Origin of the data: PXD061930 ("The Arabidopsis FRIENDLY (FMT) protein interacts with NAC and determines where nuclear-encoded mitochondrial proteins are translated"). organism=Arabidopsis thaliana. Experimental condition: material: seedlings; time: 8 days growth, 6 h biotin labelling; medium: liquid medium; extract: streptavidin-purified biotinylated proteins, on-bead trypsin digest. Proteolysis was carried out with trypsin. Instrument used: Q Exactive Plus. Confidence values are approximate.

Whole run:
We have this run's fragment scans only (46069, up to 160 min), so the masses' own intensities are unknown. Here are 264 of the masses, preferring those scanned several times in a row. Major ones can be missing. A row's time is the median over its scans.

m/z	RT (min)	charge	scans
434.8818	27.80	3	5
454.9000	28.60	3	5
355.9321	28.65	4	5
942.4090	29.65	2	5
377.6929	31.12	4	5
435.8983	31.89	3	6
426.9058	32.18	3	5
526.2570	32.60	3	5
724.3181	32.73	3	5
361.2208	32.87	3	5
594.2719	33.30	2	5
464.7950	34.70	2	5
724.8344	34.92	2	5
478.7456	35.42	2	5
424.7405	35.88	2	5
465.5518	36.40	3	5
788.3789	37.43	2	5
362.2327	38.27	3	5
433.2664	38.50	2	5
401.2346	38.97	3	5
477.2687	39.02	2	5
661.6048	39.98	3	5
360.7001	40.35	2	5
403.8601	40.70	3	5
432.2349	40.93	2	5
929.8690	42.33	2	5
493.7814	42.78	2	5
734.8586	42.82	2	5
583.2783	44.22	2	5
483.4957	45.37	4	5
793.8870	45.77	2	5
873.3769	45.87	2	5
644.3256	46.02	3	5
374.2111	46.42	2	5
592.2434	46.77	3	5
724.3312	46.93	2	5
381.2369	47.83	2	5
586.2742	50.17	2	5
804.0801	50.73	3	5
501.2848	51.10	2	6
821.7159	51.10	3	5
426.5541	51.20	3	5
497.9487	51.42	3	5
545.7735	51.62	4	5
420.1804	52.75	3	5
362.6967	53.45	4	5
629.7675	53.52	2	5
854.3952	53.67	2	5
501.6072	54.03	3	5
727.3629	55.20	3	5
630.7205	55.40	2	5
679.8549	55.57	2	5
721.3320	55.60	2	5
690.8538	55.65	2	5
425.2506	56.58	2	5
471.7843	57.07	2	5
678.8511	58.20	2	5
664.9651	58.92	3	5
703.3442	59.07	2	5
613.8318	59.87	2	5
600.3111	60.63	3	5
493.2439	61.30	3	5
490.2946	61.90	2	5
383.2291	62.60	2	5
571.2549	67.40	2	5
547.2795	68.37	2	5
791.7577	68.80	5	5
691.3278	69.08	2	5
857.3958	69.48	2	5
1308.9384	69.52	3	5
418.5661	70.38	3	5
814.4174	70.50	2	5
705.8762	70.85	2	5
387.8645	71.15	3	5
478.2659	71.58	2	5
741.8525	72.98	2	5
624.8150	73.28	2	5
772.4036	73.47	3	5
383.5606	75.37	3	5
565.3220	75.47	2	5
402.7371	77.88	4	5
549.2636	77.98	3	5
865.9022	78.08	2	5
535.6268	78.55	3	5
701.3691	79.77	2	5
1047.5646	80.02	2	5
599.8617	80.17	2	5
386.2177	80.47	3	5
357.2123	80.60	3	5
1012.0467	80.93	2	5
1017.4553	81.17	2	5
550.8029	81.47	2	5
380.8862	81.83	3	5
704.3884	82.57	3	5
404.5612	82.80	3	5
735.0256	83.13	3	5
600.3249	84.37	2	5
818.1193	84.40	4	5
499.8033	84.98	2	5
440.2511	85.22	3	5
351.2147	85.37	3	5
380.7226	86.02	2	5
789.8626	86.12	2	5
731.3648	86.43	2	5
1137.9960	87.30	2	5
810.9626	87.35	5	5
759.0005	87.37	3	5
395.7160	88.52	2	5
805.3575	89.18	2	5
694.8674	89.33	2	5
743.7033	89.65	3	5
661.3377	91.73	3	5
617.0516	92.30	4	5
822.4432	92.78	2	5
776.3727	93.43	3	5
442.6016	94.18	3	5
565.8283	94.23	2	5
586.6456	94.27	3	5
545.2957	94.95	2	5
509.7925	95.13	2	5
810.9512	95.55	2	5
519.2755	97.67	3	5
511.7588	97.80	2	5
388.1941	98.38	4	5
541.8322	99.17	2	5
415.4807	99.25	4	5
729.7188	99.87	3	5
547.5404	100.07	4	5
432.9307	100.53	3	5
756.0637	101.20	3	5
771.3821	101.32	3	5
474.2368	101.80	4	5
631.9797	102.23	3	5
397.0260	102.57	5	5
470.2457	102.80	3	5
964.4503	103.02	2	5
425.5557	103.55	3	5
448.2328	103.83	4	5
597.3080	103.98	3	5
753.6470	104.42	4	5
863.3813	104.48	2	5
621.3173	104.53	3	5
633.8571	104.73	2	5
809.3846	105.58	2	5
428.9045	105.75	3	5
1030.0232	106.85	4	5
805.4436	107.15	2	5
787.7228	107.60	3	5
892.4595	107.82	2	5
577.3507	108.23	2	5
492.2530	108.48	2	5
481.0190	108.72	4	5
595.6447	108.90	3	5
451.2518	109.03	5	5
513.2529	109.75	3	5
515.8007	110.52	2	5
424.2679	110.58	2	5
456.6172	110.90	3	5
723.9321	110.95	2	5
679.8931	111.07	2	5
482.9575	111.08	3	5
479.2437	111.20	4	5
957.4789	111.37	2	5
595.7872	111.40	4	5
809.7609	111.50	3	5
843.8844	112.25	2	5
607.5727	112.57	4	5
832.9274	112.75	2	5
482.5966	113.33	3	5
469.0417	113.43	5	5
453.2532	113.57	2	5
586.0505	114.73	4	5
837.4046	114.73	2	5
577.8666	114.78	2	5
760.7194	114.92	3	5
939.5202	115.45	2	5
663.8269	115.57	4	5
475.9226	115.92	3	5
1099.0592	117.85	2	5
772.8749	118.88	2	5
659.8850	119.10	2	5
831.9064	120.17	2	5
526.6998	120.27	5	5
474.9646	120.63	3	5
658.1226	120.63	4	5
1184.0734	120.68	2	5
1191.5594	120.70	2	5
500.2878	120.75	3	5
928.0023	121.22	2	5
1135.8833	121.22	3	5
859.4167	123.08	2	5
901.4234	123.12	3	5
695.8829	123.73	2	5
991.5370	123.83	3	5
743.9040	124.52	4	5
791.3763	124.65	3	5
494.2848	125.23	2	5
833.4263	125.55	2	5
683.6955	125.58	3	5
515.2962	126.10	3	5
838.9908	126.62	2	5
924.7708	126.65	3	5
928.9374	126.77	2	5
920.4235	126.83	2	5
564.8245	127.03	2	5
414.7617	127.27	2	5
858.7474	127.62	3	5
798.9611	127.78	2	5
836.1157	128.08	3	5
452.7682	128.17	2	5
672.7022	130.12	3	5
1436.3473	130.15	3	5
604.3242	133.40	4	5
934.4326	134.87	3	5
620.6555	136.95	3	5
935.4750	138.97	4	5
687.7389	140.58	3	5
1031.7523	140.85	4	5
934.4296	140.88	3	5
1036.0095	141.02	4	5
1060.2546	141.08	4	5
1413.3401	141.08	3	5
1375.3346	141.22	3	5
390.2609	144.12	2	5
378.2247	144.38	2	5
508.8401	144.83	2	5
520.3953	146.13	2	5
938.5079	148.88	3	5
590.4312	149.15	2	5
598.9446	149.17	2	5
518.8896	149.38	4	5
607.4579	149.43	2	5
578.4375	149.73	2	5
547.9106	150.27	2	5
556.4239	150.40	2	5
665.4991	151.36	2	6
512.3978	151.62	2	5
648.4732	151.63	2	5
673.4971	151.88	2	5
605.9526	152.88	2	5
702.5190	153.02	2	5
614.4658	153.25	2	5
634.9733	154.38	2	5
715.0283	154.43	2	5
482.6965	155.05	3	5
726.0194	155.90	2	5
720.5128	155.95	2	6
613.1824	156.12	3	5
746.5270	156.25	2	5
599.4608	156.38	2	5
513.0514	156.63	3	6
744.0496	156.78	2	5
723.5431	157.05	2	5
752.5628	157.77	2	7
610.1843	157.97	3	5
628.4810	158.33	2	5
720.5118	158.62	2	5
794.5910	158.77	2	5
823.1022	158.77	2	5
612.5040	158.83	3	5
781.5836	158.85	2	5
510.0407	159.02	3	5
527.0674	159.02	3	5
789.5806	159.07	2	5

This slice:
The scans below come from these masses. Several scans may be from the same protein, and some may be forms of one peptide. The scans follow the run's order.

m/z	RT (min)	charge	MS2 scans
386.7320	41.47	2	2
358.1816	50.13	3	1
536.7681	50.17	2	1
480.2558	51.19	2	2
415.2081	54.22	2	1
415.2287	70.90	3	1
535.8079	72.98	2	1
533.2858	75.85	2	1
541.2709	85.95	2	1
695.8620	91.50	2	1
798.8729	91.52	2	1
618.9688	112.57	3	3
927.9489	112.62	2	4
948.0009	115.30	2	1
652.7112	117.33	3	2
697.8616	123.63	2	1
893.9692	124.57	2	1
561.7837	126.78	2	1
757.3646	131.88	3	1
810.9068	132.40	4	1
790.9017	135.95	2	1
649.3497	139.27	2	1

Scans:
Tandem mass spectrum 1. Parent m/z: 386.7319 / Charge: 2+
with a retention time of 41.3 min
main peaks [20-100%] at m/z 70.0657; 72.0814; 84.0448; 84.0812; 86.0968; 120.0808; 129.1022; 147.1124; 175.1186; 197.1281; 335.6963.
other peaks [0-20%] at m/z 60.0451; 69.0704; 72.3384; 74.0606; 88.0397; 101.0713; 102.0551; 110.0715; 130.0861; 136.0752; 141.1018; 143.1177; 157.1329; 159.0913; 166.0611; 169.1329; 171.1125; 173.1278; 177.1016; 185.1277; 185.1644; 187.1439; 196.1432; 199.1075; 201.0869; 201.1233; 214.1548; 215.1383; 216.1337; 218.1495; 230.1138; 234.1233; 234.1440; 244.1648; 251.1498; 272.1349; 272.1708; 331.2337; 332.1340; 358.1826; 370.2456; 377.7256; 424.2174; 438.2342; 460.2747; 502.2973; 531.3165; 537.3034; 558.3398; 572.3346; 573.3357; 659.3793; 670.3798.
Sequence: QLAELAK
Assignment confidence: 99%
From: Cystine lyase CORI3 (CORI3, Q9SUR6)
Fragment assignments: 84.0448 imm(E-H2O) | 84.0812 imm(K-NH3) | 86.0968 imm(L/I) | 101.0713 a(1) | 102.0551 imm(E) | 129.1022 y(1)-H2O | 130.0861 y(1)-NH3 | 147.1124 y(1) | 201.1233 y(2)-NH3 | 214.1548 a(2) | 218.1495 y(2) | 331.2337 y(3) | 377.7256 precursor-H2O^2+ | 424.2174 b(4)-H2O | 460.2747 y(4) | 531.3165 y(5) | 537.3034 b(5)-H2O

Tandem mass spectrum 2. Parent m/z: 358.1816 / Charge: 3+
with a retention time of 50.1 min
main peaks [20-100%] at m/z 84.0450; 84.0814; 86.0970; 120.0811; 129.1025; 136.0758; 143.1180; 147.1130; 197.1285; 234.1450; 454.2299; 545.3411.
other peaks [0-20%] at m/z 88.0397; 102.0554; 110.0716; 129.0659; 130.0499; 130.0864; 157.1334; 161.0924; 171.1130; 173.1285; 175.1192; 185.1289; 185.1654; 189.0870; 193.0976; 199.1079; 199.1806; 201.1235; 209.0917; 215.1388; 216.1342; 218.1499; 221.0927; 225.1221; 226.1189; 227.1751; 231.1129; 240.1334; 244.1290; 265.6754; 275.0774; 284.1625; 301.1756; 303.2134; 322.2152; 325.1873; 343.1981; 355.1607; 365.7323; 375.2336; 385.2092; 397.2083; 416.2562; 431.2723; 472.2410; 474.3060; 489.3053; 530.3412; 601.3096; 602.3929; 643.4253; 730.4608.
Sequence: DKVEFGYSK
Assignment confidence: 99%
From: Cystine lyase CORI3 (CORI3, Q9SUR6)
Fragment assignments: 84.0450 imm(E-H2O) | 84.0814 imm(K-NH3) | 88.0397 a(1) | 102.0554 imm(E) | 120.0811 imm(F) | 129.1025 y(1)-H2O | 130.0864 y(1)-NH3 | 136.0758 imm(Y) | 147.1130 y(1) | 199.1079 y(3)^2+ | 216.1342 a(2) | 226.1189 b(2)-H2O | 234.1450 y(2) | 244.1290 b(2) | 325.1873 b(3)-H2O | 343.1981 b(3) | 397.2083 y(3) | 454.2299 y(4) | 472.2410 b(4)

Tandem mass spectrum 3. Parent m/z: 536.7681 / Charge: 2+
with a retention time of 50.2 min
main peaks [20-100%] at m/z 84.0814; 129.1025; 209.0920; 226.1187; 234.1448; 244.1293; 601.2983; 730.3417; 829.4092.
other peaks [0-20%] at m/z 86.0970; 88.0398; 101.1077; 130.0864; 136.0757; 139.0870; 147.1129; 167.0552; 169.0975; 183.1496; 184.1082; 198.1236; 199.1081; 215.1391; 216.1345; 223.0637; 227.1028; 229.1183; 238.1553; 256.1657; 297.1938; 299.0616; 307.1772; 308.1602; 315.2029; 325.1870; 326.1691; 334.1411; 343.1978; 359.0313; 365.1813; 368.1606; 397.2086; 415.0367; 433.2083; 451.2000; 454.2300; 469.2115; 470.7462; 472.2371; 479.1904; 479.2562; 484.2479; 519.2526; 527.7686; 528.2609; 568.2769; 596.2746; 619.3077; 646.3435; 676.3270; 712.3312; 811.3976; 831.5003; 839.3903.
The same neutral mass as scan 2, in a different charge state and at about the same time. Shared peaks include scan 2's b(2), b(3), b(4), y(1), y(2), y(3) and y(4).
Sequence: DKVEFGYSK
Assignment confidence: 99%
From: Cystine lyase CORI3 (CORI3, Q9SUR6)
Fragment assignments: 84.0814 imm(K-NH3) | 88.0398 a(1) | 101.1077 imm(K) | 129.1025 y(1)-H2O | 130.0864 y(1)-NH3 | 136.0757 imm(Y) | 147.1129 y(1) | 216.1345 a(2) | 226.1187 b(2)-H2O | 227.1028 b(2)-NH3 | 229.1183 VE internal | 234.1448 y(2) | 244.1293 b(2) | 315.2029 a(3) | 325.1870 b(3)-H2O | 326.1691 b(3)-NH3 | 334.1411 EFG internal | 343.1978 b(3) | 368.1606 FGY internal | 397.2086 y(3) | 433.2083 VEFG internal | 454.2300 y(4) | 470.7462 y(8)-NH3^2+ | 472.2371 b(4) | 479.2562 y(8)^2+ | 527.7686 precursor-H2O^2+ | 528.2609 precursor-NH3^2+ | 601.2983 y(5) | 619.3077 b(5) | 676.3270 b(6) | 712.3312 y(6)-H2O | 730.3417 y(6) | 811.3976 y(7)-H2O | 829.4092 y(7) | 839.3903 b(7)

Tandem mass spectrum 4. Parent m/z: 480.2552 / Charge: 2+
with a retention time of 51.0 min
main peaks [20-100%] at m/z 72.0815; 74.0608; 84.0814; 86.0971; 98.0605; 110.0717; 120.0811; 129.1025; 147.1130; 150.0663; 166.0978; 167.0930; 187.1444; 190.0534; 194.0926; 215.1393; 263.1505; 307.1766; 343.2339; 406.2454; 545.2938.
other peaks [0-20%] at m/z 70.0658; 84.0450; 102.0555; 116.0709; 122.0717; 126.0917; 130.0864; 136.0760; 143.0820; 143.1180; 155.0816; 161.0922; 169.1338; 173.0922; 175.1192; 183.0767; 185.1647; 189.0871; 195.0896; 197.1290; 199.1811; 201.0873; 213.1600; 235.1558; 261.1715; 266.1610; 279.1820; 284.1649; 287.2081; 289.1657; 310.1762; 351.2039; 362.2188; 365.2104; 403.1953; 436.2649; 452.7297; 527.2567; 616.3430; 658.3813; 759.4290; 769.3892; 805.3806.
Sequence: EATLSDPVK
Assignment confidence: 99%
From: Isoflavone reductase homolog P3 (At1g75280, P52577)
Fragment assignments: 70.0658 imm(P) | 72.0815 imm(V) | 74.0608 imm(T) | 84.0450 imm(E-H2O) | 84.0814 imm(K-NH3) | 86.0971 imm(L/I) | 102.0555 a(1) | 129.1025 y(1)-H2O | 130.0864 y(1)-NH3 | 147.1130 y(1) | 173.0922 a(2) | 183.0767 b(2)-H2O | 201.0873 b(2) | 343.2339 y(3) | 545.2938 y(5) | 658.3813 y(6) | 759.4290 y(7)

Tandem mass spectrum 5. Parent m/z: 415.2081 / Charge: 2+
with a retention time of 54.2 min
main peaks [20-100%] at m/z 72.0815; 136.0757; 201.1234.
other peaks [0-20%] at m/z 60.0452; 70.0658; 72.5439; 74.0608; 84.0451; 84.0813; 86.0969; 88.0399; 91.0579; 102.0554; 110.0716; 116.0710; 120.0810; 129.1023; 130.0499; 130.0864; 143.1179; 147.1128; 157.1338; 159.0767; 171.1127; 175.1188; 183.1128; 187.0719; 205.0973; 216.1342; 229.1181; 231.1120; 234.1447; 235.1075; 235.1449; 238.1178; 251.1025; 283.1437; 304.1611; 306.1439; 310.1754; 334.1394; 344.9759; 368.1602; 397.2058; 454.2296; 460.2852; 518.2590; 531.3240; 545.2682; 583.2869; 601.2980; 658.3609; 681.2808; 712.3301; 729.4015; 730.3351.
Relative to scan 3, the neutral mass is about 243.12 Da lighter. The peaks in common include scan 3's y(1), y(2), y(3), y(4), y(5) and y(6). Shifted by that mass: that scan's b(4) to 229.1181 (b(2) here).
Sequence: VEFGYSK
Assignment confidence: 99%
From: Cystine lyase CORI3 (CORI3, Q9SUR6)
Fragment assignments: 60.0452 imm(S) | 72.0815 imm(V) | 84.0451 imm(E-H2O) | 84.0813 imm(K-NH3) | 102.0554 imm(E) | 120.0810 imm(F) | 129.1023 y(1)-H2O | 130.0864 y(1)-NH3 | 136.0757 imm(Y) | 147.1128 y(1) | 201.1234 a(2) | 205.0973 FG internal | 216.1342 y(2)-H2O | 229.1181 b(2) | 234.1447 y(2) | 251.1025 YS internal | 334.1394 EFG internal | 368.1602 FGY internal | 397.2058 y(3) | 454.2296 y(4) | 583.2869 y(5)-H2O | 601.2980 y(5) | 712.3301 y(6)-H2O | 730.3351 y(6)

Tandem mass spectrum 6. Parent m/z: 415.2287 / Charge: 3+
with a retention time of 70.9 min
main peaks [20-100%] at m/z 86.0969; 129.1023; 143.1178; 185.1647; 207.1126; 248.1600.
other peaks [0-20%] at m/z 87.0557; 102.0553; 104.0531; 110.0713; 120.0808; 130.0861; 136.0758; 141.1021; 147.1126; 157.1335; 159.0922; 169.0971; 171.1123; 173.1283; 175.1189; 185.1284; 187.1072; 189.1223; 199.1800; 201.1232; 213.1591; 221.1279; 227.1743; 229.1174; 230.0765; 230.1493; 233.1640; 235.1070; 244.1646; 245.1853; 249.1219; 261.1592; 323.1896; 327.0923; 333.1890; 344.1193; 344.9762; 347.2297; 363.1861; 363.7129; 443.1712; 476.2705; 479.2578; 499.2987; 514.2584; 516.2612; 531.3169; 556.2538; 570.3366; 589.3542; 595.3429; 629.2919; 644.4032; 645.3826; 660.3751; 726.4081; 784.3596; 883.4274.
Sequence: IVSSMHILDTK
Assignment confidence: 99%
From: tRNA wybutosine-synthesizing protein 2/3/4 (At4g04670, Q8W4K1)
Fragment assignments: 86.0969 imm(L/I) | 104.0531 imm(M) | 110.0713 imm(H) | 129.1023 y(1)-H2O | 130.0861 y(1)-NH3 | 147.1126 y(1) | 169.0971 VS-H2O internal | 185.1647 a(2) | 187.1072 VS internal | 199.1800 IL-CO internal | 201.1232 LD-CO internal | 213.1591 b(2) | 227.1743 IL internal | 229.1174 LD internal | 230.1493 y(2)-H2O | 248.1600 y(2) | 363.1861 y(3) | 363.7129 y(6)^2+ | 443.1712 SSMH internal | 476.2705 y(4) | 479.2578 HILD internal | 516.2612 y(9)^2+ | 589.3542 y(5) | 726.4081 y(6)

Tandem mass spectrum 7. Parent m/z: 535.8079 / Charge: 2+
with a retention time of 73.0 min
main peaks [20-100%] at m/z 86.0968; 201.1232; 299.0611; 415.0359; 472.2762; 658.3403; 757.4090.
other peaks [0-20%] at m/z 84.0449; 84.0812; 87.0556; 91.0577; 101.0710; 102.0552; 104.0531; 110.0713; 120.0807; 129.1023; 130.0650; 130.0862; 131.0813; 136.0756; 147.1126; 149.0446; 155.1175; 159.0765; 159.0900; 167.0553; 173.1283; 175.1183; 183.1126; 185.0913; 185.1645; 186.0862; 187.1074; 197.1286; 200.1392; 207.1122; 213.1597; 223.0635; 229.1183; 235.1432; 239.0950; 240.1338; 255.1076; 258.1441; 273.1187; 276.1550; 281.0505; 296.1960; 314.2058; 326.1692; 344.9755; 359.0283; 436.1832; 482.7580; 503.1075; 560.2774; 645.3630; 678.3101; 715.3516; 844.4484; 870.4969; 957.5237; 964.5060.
Sequence: LSIVGEPVEK
Assignment confidence: 99%
From: tRNA wybutosine-synthesizing protein 2/3/4 (At4g04670, Q8W4K1)
Fragment assignments: 84.0449 imm(E-H2O) | 84.0812 imm(K-NH3) | 86.0968 imm(L/I) | 102.0552 imm(E) | 129.1023 y(1)-H2O | 130.0862 y(1)-NH3 | 147.1126 y(1) | 173.1283 a(2) | 183.1126 b(2)-H2O | 185.1645 IV-CO internal | 197.1286 PV internal | 201.1232 b(2) | 213.1597 IV internal | 229.1183 VE internal | 258.1441 y(2)-H2O | 276.1550 y(2) | 296.1960 b(3)-H2O | 314.2058 b(3) | 326.1692 EPV internal | 472.2762 y(4) | 658.3403 y(6) | 757.4090 y(7) | 870.4969 y(8) | 957.5237 y(9)

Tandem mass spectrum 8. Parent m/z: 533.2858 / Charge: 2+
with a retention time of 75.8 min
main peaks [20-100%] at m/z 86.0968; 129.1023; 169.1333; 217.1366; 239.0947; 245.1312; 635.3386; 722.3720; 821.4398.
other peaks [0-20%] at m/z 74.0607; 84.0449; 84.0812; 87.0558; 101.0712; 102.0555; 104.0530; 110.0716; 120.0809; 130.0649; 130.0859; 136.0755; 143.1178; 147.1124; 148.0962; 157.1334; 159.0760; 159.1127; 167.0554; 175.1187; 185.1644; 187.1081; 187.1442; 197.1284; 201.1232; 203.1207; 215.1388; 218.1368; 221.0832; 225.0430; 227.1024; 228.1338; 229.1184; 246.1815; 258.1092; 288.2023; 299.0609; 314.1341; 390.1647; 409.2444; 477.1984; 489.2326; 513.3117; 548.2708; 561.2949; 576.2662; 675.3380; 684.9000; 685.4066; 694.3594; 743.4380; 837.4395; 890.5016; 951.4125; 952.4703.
Sequence: LMVSPEYVK
Assignment confidence: 99%
From: tRNA wybutosine-synthesizing protein 2/3/4 (At4g04670, Q8W4K1)
Fragment assignments: 84.0449 imm(E-H2O) | 84.0812 imm(K-NH3) | 86.0968 imm(L/I) | 102.0555 imm(E) | 104.0530 imm(M) | 129.1023 y(1)-H2O | 130.0859 y(1)-NH3 | 136.0755 imm(Y) | 147.1124 y(1) | 159.1127 VS-CO internal | 187.1081 VS internal | 217.1366 a(2) | 227.1024 PE internal | 245.1312 b(2) | 246.1815 y(2) | 314.1341 SPE internal | 390.1647 PEY internal | 409.2444 y(3) | 477.1984 SPEY internal | 489.2326 PEYV internal | 635.3386 y(5) | 722.3720 y(6) | 821.4398 y(7)

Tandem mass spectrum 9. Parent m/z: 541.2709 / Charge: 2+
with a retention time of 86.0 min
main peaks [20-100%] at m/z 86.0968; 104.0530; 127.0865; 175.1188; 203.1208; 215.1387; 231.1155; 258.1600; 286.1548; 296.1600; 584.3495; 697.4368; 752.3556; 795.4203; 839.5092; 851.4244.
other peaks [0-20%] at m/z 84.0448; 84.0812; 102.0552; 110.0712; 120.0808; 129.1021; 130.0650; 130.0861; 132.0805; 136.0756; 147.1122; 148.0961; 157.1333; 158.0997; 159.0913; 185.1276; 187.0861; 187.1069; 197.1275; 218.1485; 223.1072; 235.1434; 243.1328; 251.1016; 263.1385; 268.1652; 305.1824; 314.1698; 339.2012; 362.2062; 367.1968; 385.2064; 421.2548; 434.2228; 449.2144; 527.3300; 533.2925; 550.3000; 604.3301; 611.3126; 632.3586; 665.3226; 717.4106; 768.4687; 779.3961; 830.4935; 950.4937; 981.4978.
Sequence: MVVSDEVFR
Assignment confidence: 99%
From: Cystine lyase CORI3 (CORI3, Q9SUR6)
Fragment assignments: 84.0448 imm(E-H2O) | 102.0552 imm(E) | 104.0530 imm(M) | 120.0808 imm(F) | 175.1188 y(1) | 203.1208 a(2) | 231.1155 b(2) | 421.2548 y(3) | 550.3000 y(4) | 665.3226 y(5) | 752.3556 y(6) | 851.4244 y(7) | 950.4937 y(8)

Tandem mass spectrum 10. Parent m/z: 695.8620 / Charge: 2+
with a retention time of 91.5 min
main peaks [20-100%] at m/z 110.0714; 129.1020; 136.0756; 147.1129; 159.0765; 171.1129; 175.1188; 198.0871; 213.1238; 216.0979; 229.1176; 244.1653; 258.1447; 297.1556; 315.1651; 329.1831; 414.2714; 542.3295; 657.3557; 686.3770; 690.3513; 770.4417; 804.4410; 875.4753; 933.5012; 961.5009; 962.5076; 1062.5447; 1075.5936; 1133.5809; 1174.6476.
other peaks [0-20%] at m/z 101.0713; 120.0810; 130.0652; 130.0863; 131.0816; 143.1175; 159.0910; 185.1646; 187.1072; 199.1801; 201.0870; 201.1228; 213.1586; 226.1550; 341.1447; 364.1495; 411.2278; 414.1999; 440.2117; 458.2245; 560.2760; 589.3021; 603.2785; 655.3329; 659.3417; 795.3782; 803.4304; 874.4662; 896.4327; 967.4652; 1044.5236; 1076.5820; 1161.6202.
Sequence: SAVAEYLN[Deamidated]QGLPK
Assignment confidence: 99%
From: Cystine lyase CORI3 (CORI3, Q9SUR6)
Fragment assignments: 101.0713 imm(Q) | 129.1020 y(1)-H2O | 130.0863 y(1)-NH3 | 131.0816 a(2) | 136.0756 imm(Y) | 143.1175 AV-CO internal | 147.1129 y(1) | 159.0765 b(2) | 171.1129 AV internal | 201.0870 AE internal | 201.1228 LN[Deamidated]-CO internal | 226.1550 y(2)-H2O | 229.1176 LN[Deamidated] internal | 244.1653 y(2) | 258.1447 b(3) | 329.1831 b(4) | 364.1495 AEY internal | 414.1999 LN[Deamidated]QG internal | 414.2714 y(4) | 440.2117 b(5)-H2O | 458.2245 b(5) | 542.3295 y(5) | 603.2785 b(6)-H2O | 657.3557 y(6) | 770.4417 y(7) | 933.5012 y(8) | 1062.5447 y(9) | 1133.5809 y(10)

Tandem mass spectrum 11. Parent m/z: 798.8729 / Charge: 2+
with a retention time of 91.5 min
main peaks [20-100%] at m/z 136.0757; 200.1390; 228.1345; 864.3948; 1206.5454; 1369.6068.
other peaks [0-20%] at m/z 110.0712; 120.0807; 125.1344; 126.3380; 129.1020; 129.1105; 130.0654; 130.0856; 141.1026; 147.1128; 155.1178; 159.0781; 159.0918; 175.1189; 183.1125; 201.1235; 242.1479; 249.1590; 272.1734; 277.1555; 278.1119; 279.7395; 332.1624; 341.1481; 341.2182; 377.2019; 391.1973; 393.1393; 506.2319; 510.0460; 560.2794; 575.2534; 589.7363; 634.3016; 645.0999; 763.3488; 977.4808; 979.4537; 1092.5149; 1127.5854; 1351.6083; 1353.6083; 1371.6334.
Sequence: NLYNDITEQETEK
Assignment confidence: 99%
From: Protein SCAR1 (SCAR1, Q6AWX6)
Fragment assignments: 129.1020 y(1)-H2O | 130.0856 y(1)-NH3 | 136.0757 imm(Y) | 147.1128 y(1) | 200.1390 a(2) | 228.1345 b(2) | 249.1590 LY-CO internal | 277.1555 LY internal | 278.1119 YN internal | 377.2019 y(3) | 391.1973 b(3) | 393.1393 YND internal | 634.3016 y(5) | 763.3488 y(6) | 864.3948 y(7) | 977.4808 y(8) | 1092.5149 y(9) | 1206.5454 y(10) | 1351.6083 y(11)-H2O | 1369.6068 y(11)

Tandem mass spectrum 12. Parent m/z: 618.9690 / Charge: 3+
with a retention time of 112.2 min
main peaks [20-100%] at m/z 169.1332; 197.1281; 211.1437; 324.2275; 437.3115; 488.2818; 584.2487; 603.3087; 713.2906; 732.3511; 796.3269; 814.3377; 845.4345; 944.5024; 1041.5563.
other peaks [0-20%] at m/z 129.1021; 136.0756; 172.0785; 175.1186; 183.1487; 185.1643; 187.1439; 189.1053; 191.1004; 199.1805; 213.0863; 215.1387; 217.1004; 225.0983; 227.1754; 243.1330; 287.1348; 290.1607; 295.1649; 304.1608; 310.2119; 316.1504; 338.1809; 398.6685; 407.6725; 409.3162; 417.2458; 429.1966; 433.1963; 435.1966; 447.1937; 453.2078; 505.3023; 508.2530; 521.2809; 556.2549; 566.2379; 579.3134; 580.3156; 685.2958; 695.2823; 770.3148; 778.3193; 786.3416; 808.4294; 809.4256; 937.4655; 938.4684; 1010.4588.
Sequence: HSIDMETPVLEDALER
Assignment confidence: 99%
From: Cystine lyase CORI3 (CORI3, Q9SUR6)
Fragment assignments: 169.1332 PV-CO internal | 175.1186 y(1) | 197.1281 PV internal | 215.1387 LE-CO internal | 225.0983 b(2) | 243.1330 LE internal | 287.1348 y(2)-NH3 | 304.1608 y(2) | 310.2119 PVL internal | 316.1504 SID internal | 338.1809 b(3) | 398.6685 b(7)-H2O^2+ | 407.6725 b(7)^2+ | 417.2458 y(3) | 429.1966 LEDA internal | 435.1966 b(4)-H2O | 447.1937 b(8)-H2O^2+ | 453.2078 b(4) | 488.2818 y(4) | 521.2809 y(9)^2+ | 556.2549 a(5) | 566.2379 b(5)-H2O | 584.2487 b(5) | 603.3087 y(5) | 685.2958 a(6) | 695.2823 b(6)-H2O | 713.2906 b(6) | 732.3511 y(6) | 786.3416 a(7) | 796.3269 b(7)-H2O | 814.3377 b(7) | 845.4345 y(7) | 944.5024 y(8) | 1010.4588 b(9) | 1041.5563 y(9)

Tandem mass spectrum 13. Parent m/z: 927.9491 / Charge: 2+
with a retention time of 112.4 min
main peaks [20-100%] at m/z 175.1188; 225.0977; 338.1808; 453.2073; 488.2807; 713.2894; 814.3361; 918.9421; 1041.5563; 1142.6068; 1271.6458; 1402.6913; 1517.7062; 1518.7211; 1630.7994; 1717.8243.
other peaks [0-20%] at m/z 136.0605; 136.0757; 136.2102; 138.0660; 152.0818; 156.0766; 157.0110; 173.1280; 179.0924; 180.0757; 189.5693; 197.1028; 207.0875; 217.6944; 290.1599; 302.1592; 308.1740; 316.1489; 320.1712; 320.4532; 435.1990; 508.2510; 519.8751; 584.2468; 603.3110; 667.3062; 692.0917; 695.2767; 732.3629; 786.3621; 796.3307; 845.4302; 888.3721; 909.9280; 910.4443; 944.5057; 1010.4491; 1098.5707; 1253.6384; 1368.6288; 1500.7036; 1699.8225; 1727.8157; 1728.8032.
Same neutral mass as scan 12, in a different charge state and at about the same time. Shared peaks include that scan's b(7), b(9), y(1), y(4), y(5), y(7), y(8) and y(9).
Sequence: HSIDMETPVLEDALER
Assignment confidence: 99%
From: Cystine lyase CORI3 (CORI3, Q9SUR6)
Fragment assignments: 175.1188 y(1) | 197.1028 a(2) | 207.0875 b(2)-H2O | 225.0977 b(2) | 316.1489 SID internal | 320.1712 b(3)-H2O | 338.1808 b(3) | 435.1990 b(4)-H2O | 453.2073 b(4) | 488.2807 y(4) | 584.2468 b(5) | 603.3110 y(5) | 695.2767 b(6)-H2O | 713.2894 b(6) | 796.3307 b(7)-H2O | 814.3361 b(7) | 845.4302 y(7) | 918.9421 precursor-H2O^2+ | 944.5057 y(8) | 1010.4491 b(9) | 1041.5563 y(9) | 1142.6068 y(10) | 1253.6384 y(11)-H2O | 1271.6458 y(11) | 1402.6913 y(12) | 1500.7036 y(13)-NH3 | 1517.7062 y(13) | 1518.7211 y(13) isotope | 1630.7994 y(14) | 1699.8225 y(15)-H2O | 1717.8243 y(15)

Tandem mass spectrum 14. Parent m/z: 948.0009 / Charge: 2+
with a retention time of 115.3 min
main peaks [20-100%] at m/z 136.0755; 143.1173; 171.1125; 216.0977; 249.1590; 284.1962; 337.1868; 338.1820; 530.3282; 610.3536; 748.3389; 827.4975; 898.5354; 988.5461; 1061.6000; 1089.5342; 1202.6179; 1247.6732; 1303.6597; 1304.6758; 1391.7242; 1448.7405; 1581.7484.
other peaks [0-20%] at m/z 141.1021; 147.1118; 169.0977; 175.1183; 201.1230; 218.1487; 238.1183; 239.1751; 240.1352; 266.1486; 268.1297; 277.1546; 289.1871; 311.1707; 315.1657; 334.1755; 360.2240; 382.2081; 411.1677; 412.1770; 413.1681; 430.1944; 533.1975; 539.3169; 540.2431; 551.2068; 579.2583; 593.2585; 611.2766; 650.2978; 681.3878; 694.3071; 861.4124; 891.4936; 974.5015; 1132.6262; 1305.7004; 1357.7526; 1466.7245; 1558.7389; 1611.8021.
Sequence: AVLYGSGN[Deamidated]AYAPSLGLAAAK
Assignment confidence: 99%
From: Cystine lyase CORI3 (CORI3, Q9SUR6)
Fragment assignments: 136.0755 imm(Y) | 141.1021 AP-CO internal | 143.1173 a(2) | 147.1118 y(1) | 169.0977 AP internal | 171.1125 b(2) | 201.1230 y(2)-NH3 | 218.1487 y(2) | 249.1590 LY-CO internal | 277.1546 LY internal | 284.1962 b(3) | 289.1871 y(3) | 334.1755 LYG internal | 360.2240 y(4) | 530.3282 y(6) | 539.3169 PSLGLA internal | 827.4975 y(9) | 898.5354 y(10) | 1061.6000 y(11) | 1132.6262 y(12) | 1247.6732 y(13) | 1304.6758 y(14) | 1391.7242 y(15) | 1448.7405 y(16) | 1611.8021 y(17)

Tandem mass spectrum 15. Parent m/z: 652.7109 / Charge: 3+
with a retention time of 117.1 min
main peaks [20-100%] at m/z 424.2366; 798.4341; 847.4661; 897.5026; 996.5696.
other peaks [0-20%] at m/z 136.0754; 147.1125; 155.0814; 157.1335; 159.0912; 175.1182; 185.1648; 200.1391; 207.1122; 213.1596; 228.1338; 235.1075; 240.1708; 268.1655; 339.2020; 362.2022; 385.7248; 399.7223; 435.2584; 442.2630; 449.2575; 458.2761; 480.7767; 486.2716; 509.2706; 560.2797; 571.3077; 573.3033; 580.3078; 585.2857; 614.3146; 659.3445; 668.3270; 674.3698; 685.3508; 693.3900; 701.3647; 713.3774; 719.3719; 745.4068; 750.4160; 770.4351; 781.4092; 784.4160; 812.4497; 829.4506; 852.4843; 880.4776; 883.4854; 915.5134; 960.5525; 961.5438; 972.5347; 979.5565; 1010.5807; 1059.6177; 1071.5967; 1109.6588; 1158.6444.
Sequence: LAKEENLVVLPGIAFSQK
Assignment confidence: 99%
From: Cystine lyase CORI3 (CORI3, Q9SUR6)
Fragment assignments: 147.1125 y(1) | 155.0814 PG internal | 157.1335 a(2) | 185.1648 LV-CO internal | 200.1391 AK internal | 207.1122 FS-CO internal | 213.1596 LV internal | 228.1338 NL internal | 235.1075 FS internal | 268.1655 LPG internal | 339.2020 PGIA internal | 362.2022 y(3) | 399.7223 b(7)^2+ | 424.2366 y(8)^2+ | 442.2630 b(4) | 449.2575 b(8)^2+ | 480.7767 y(9)^2+ | 486.2716 PGIAF internal | 509.2706 y(4) | 571.3077 b(5) | 573.3033 PGIAFS internal | 580.3078 y(5) | 668.3270 b(6)-NH3 | 685.3508 b(6) | 693.3900 y(6) | 750.4160 y(7) | 770.4351 a(7) | 781.4092 b(7)-NH3 | 798.4341 b(7) | 829.4506 y(8)-H2O | 847.4661 y(8) | 880.4776 b(8)-NH3 | 897.5026 b(8) | 960.5525 y(9) | 996.5696 b(9) | 1059.6177 y(10) | 1109.6588 b(10)

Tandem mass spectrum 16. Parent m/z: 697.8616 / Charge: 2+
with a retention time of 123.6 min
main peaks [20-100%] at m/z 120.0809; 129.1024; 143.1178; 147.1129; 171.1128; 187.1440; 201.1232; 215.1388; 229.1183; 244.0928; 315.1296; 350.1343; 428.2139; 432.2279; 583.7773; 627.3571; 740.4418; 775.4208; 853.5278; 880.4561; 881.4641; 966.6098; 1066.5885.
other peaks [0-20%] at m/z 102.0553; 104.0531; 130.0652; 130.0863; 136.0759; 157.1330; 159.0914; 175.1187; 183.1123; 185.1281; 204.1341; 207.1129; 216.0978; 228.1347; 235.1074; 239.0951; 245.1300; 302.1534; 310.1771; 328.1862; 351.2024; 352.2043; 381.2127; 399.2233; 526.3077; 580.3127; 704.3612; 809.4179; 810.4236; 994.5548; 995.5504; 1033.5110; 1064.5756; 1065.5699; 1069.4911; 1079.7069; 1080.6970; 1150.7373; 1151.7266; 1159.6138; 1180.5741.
Sequence: TLFGSNPFVPMGK
Assignment confidence: 99%
From: Cystine lyase CORI3 (CORI3, Q9SUR6)
Fragment assignments: 104.0531 imm(M) | 120.0809 imm(F) | 129.1024 y(1)-H2O | 130.0863 y(1)-NH3 | 147.1129 y(1) | 187.1440 a(2) | 204.1341 y(2) | 215.1388 b(2) | 432.2279 y(4) | 775.4208 y(7) | 1033.5110 y(10) | 1180.5741 y(11)

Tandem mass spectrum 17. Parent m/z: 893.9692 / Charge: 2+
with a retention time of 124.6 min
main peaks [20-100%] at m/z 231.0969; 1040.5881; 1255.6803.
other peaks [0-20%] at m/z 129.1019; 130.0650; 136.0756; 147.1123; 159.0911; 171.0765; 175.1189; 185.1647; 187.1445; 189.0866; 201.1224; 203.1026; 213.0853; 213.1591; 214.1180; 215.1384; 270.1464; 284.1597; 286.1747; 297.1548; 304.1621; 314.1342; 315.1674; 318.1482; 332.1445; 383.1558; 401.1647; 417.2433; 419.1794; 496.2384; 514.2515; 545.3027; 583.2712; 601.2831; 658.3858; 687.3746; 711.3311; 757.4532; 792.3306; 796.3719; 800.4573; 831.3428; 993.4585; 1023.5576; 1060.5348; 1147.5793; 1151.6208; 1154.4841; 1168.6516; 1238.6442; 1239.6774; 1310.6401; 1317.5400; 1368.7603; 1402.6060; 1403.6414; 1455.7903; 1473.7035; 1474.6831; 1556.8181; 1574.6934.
Sequence: TETSLSQPWVIQLER
Assignment confidence: 99%
From: tRNA wybutosine-synthesizing protein 2/3/4 (At4g04670, Q8W4K1)
Fragment assignments: 159.0911 imm(W) | 171.0765 TS-H2O internal | 175.1189 y(1) | 185.1647 VI-CO internal | 189.0866 TS internal | 201.1224 SL internal | 203.1026 a(2) | 213.0853 b(2)-H2O | 213.1591 VI internal | 231.0969 b(2) | 304.1621 y(2) | 314.1342 b(3)-H2O | 332.1445 b(3) | 401.1647 b(4)-H2O | 417.2433 y(3) | 419.1794 b(4) | 514.2515 b(5)-H2O | 545.3027 y(4) | 601.2831 b(6)-H2O | 658.3858 y(5) | 757.4532 y(6) | 1023.5576 y(8)-NH3 | 1040.5881 y(8) | 1151.6208 y(9)-NH3 | 1168.6516 y(9) | 1238.6442 y(10)-NH3 | 1255.6803 y(10) | 1368.7603 y(11) | 1455.7903 y(12)

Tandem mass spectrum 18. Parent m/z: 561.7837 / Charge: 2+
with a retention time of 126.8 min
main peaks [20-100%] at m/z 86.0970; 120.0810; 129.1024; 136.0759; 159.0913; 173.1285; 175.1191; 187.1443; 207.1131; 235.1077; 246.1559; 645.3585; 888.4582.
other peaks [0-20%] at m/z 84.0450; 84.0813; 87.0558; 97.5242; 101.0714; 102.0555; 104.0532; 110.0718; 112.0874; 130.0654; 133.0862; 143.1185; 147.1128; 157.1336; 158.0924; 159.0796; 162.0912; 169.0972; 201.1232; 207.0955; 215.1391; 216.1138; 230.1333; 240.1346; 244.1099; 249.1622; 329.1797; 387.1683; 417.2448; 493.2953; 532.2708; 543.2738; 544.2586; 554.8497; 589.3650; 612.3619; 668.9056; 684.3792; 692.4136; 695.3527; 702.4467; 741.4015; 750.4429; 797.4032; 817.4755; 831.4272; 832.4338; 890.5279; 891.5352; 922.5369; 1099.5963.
Sequence: SFGWLDLER
Assignment confidence: 99%
From: tRNA wybutosine-synthesizing protein 2/3/4 (At4g04670, Q8W4K1)
Fragment assignments: 84.0450 imm(E-H2O) | 86.0970 imm(L/I) | 102.0555 imm(E) | 112.0874 imm(R-NH3) | 120.0810 imm(F) | 158.0924 y(1)-NH3 | 159.0913 imm(W) | 175.1191 y(1) | 207.1131 a(2) | 216.1138 GW-CO internal | 235.1077 b(2) | 244.1099 GW internal | 417.2448 y(3) | 532.2708 y(4) | 645.3585 y(5) | 831.4272 y(6) | 832.4338 y(6) isotope | 888.4582 y(7)

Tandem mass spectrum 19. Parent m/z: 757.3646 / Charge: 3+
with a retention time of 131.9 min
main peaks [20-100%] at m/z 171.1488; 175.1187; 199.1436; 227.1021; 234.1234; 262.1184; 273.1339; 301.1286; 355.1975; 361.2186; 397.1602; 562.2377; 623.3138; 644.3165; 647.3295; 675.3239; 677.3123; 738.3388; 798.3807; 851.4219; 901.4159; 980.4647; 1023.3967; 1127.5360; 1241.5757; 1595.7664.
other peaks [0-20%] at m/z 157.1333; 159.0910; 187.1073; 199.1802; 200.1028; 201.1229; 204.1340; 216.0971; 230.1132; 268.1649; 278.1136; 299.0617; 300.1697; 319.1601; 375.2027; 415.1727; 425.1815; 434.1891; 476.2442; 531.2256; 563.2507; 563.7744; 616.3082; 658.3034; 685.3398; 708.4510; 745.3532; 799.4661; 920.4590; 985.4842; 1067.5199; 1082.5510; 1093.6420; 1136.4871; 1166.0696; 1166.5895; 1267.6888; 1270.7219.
Sequence: HYNFLPEKNFEIDFDSVR
Assignment confidence: 99%
From: Cystine lyase CORI3 (CORI3, Q9SUR6)
Fragment assignments: 175.1187 y(1) | 187.1073 SV internal | 227.1021 PE internal | 230.1132 y(4)-NH3^2+ | 234.1234 NF-CO internal | 262.1184 NF internal | 273.1339 a(2) | 278.1136 YN internal | 301.1286 b(2) | 355.1975 PEK internal | 361.2186 y(3) | 375.2027 NFL internal | 397.1602 b(3)-H2O | 415.1727 b(3) | 425.1815 YNF internal | 476.2442 y(4) | 562.2377 b(4) | 616.3082 PEKNF internal | 623.3138 y(5) | 647.3295 a(5) | 658.3034 b(5)-NH3 | 675.3239 b(5) | 685.3398 y(11)^2+ | 738.3388 y(6) | 745.3532 PEKNFE internal | 798.3807 y(13)^2+ | 851.4219 y(7) | 901.4159 b(7) | 980.4647 y(8) | 985.4842 y(16)^2+ | 1127.5360 y(9) | 1241.5757 y(10) | 1595.7664 y(13)

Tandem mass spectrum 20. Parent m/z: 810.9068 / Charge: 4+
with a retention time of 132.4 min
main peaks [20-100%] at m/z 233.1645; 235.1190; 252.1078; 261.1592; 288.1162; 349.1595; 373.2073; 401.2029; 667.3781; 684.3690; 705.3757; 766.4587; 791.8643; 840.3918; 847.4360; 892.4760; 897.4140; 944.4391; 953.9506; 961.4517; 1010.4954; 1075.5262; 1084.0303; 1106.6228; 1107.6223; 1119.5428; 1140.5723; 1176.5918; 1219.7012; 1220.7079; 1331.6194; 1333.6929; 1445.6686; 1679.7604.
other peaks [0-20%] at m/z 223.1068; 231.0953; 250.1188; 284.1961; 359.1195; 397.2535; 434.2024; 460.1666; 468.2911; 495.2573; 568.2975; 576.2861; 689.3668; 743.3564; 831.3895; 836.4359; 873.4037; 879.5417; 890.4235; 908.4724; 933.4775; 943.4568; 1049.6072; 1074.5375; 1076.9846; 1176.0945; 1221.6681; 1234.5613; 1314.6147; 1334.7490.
Sequence: ALVDENTFAIFIINPHNPN[Deamidated]GNTYSEAHLK
Assignment confidence: 95%
From: Cystine lyase CORI3 (CORI3, Q9SUR6)
Fragment assignments: 233.1645 IF-CO internal | 235.1190 PH internal | 252.1078 HN internal | 261.1592 IF internal | 284.1961 b(3) | 288.1162 SEA internal | 349.1595 NPH internal | 359.1195 DEN internal | 397.2535 y(3) | 434.2024 NTFA internal | 460.1666 DENT internal | 468.2911 y(4) | 684.3690 y(6) | 743.3564 b(7) | 791.8643 y(14)^2+ | 831.3895 y(15)-H2O^2+ | 840.3918 y(15)^2+ | 847.4360 y(7) | 873.4037 b(8)-NH3 | 890.4235 b(8) | 897.4140 y(16)^2+ | 943.4568 b(9)-H2O | 944.4391 b(9)-NH3 | 953.9506 y(17)^2+ | 961.4517 b(9) | 1010.4954 y(18)^2+ | 1074.5375 b(10) | 1075.5262 y(19)-NH3^2+ | 1084.0303 y(19)^2+ | 1119.5428 y(10) | 1140.5723 y(20)^2+ | 1176.0945 y(21)^2+ | 1176.5918 y(21)^2+ isotope | 1234.5613 y(11) | 1331.6194 y(12) | 1445.6686 y(13) | 1679.7604 y(15)

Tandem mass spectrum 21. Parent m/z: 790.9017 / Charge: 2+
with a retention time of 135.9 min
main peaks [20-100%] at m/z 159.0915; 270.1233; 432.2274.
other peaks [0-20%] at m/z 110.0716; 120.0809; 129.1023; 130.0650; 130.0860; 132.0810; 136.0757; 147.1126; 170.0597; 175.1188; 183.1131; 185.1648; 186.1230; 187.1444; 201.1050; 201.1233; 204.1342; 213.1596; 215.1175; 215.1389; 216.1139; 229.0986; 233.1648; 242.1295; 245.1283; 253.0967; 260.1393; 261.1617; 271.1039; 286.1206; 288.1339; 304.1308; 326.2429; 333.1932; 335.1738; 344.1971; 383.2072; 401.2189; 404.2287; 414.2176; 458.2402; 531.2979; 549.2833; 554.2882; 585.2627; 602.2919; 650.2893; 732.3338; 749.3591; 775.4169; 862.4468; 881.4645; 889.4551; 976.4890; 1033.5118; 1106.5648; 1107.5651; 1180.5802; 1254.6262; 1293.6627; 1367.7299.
Relative to scan 16, this peptide measures about 186.08 Da heavier. Recurring here: scan 16's y(1), y(2), y(4), y(7), y(10) and y(11). Shifted by that mass: scan 16's b(2) to 401.2189 (b(3) here).
Sequence: WTLFGSNPFVPMGK
Assignment confidence: 99%
From: Cystine lyase CORI3 (CORI3, Q9SUR6)
Fragment assignments: 120.0809 imm(F) | 129.1023 y(1)-H2O | 130.0860 y(1)-NH3 | 147.1126 y(1) | 159.0915 imm(W) | 186.1230 y(2)-H2O | 187.1444 TL-CO internal | 201.1050 PM-CO internal | 204.1342 y(2) | 215.1389 TL internal | 229.0986 PM internal | 233.1648 LF-CO internal | 245.1283 PF internal | 260.1393 a(2) | 261.1617 LF internal | 270.1233 b(2)-H2O | 286.1206 PMG internal | 288.1339 b(2) | 335.1738 y(3) | 344.1971 PFV internal | 383.2072 b(3)-H2O | 401.2189 b(3) | 414.2176 y(4)-H2O | 432.2274 y(4) | 458.2402 NPFV internal | 531.2979 y(5) | 775.4169 y(7) | 889.4551 y(8) | 976.4890 y(9) | 1033.5118 y(10) | 1180.5802 y(11) | 1293.6627 y(12)

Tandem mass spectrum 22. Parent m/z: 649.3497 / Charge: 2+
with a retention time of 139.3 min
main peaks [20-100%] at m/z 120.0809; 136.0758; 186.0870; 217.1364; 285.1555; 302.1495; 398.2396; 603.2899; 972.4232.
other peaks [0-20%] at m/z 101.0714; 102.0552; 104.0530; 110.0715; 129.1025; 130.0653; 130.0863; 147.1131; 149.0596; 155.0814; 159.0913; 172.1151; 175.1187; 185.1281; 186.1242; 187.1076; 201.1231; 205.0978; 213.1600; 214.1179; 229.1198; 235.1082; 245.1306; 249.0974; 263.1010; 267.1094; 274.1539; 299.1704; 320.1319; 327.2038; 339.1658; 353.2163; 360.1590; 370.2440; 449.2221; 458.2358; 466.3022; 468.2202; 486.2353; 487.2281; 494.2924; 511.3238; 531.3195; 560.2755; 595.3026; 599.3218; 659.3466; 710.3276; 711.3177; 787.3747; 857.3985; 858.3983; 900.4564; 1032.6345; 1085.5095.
Sequence: ANVLLPSPGFPW
Assignment confidence: 99%
From: Cystine lyase CORI3 (CORI3, Q9SUR6)
Fragment assignments: 120.0809 imm(F) | 155.0814 PG internal | 159.0913 imm(W) | 186.0870 b(2) | 186.1242 NV-CO internal | 205.0978 y(1) | 213.1600 VL internal | 214.1179 NV internal | 245.1306 FP internal | 285.1555 b(3) | 302.1495 y(2) | 327.2038 NVL internal | 339.1658 PSPG internal | 370.2440 a(4) | 398.2396 b(4) | 449.2221 y(3) | 486.2353 PSPGF internal | 494.2924 b(5)-NH3 | 511.3238 b(5) | 603.2899 y(5) | 787.3747 y(7) | 900.4564 y(8)

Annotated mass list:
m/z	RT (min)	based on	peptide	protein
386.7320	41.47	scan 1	QLAELAK	CORI3
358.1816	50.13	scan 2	DKVEFGYSK	CORI3
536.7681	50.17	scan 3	DKVEFGYSK	CORI3
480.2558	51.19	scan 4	EATLSDPVK	At1g75280
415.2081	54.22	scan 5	VEFGYSK	CORI3
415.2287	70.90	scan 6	IVSSMHILDTK	At4g04670
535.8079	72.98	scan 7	LSIVGEPVEK	At4g04670
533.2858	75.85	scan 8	LMVSPEYVK	At4g04670
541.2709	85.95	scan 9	MVVSDEVFR	CORI3
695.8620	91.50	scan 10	SAVAEYLN[Deamidated]QGLPK	CORI3
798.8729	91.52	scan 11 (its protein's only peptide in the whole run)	NLYNDITEQETEK	SCAR1 (rests on one peptide)
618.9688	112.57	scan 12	HSIDMETPVLEDALER	CORI3
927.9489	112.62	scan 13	HSIDMETPVLEDALER	CORI3
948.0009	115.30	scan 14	AVLYGSGN[Deamidated]AYAPSLGLAAAK	CORI3
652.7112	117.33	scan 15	LAKEENLVVLPGIAFSQK	CORI3
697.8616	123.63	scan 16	TLFGSNPFVPMGK	CORI3
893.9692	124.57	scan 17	TETSLSQPWVIQLER	At4g04670
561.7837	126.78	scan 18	SFGWLDLER	At4g04670
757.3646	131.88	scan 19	HYNFLPEKNFEIDFDSVR	CORI3
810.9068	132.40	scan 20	ALVDENTFAIFIINPHNPN[Deamidated]GNTYSEAHLK	CORI3
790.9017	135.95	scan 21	WTLFGSNPFVPMGK	CORI3
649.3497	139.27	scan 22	ANVLLPSPGFPW	CORI3

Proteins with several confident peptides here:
- Scans 1, 2, 3, 5, 9, 10, 12, 13, 14, 15, 16, 19, 20, 21 and 22: 13 peptides of Cystine lyase CORI3 (CORI3, Q9SUR6). These scans cover residues 64-96, 125-136, 150-203, 208-230, 314-322, 363-380 and 385-400 of its 422 residues.
- Scans 6, 7, 8, 17 and 18: 5 peptides of tRNA wybutosine-synthesizing protein 2/3/4 (At4g04670, Q8W4K1). These scans cover residues 176-184, 257-266, 399-409, 593-607 and 619-627 of its 995 residues.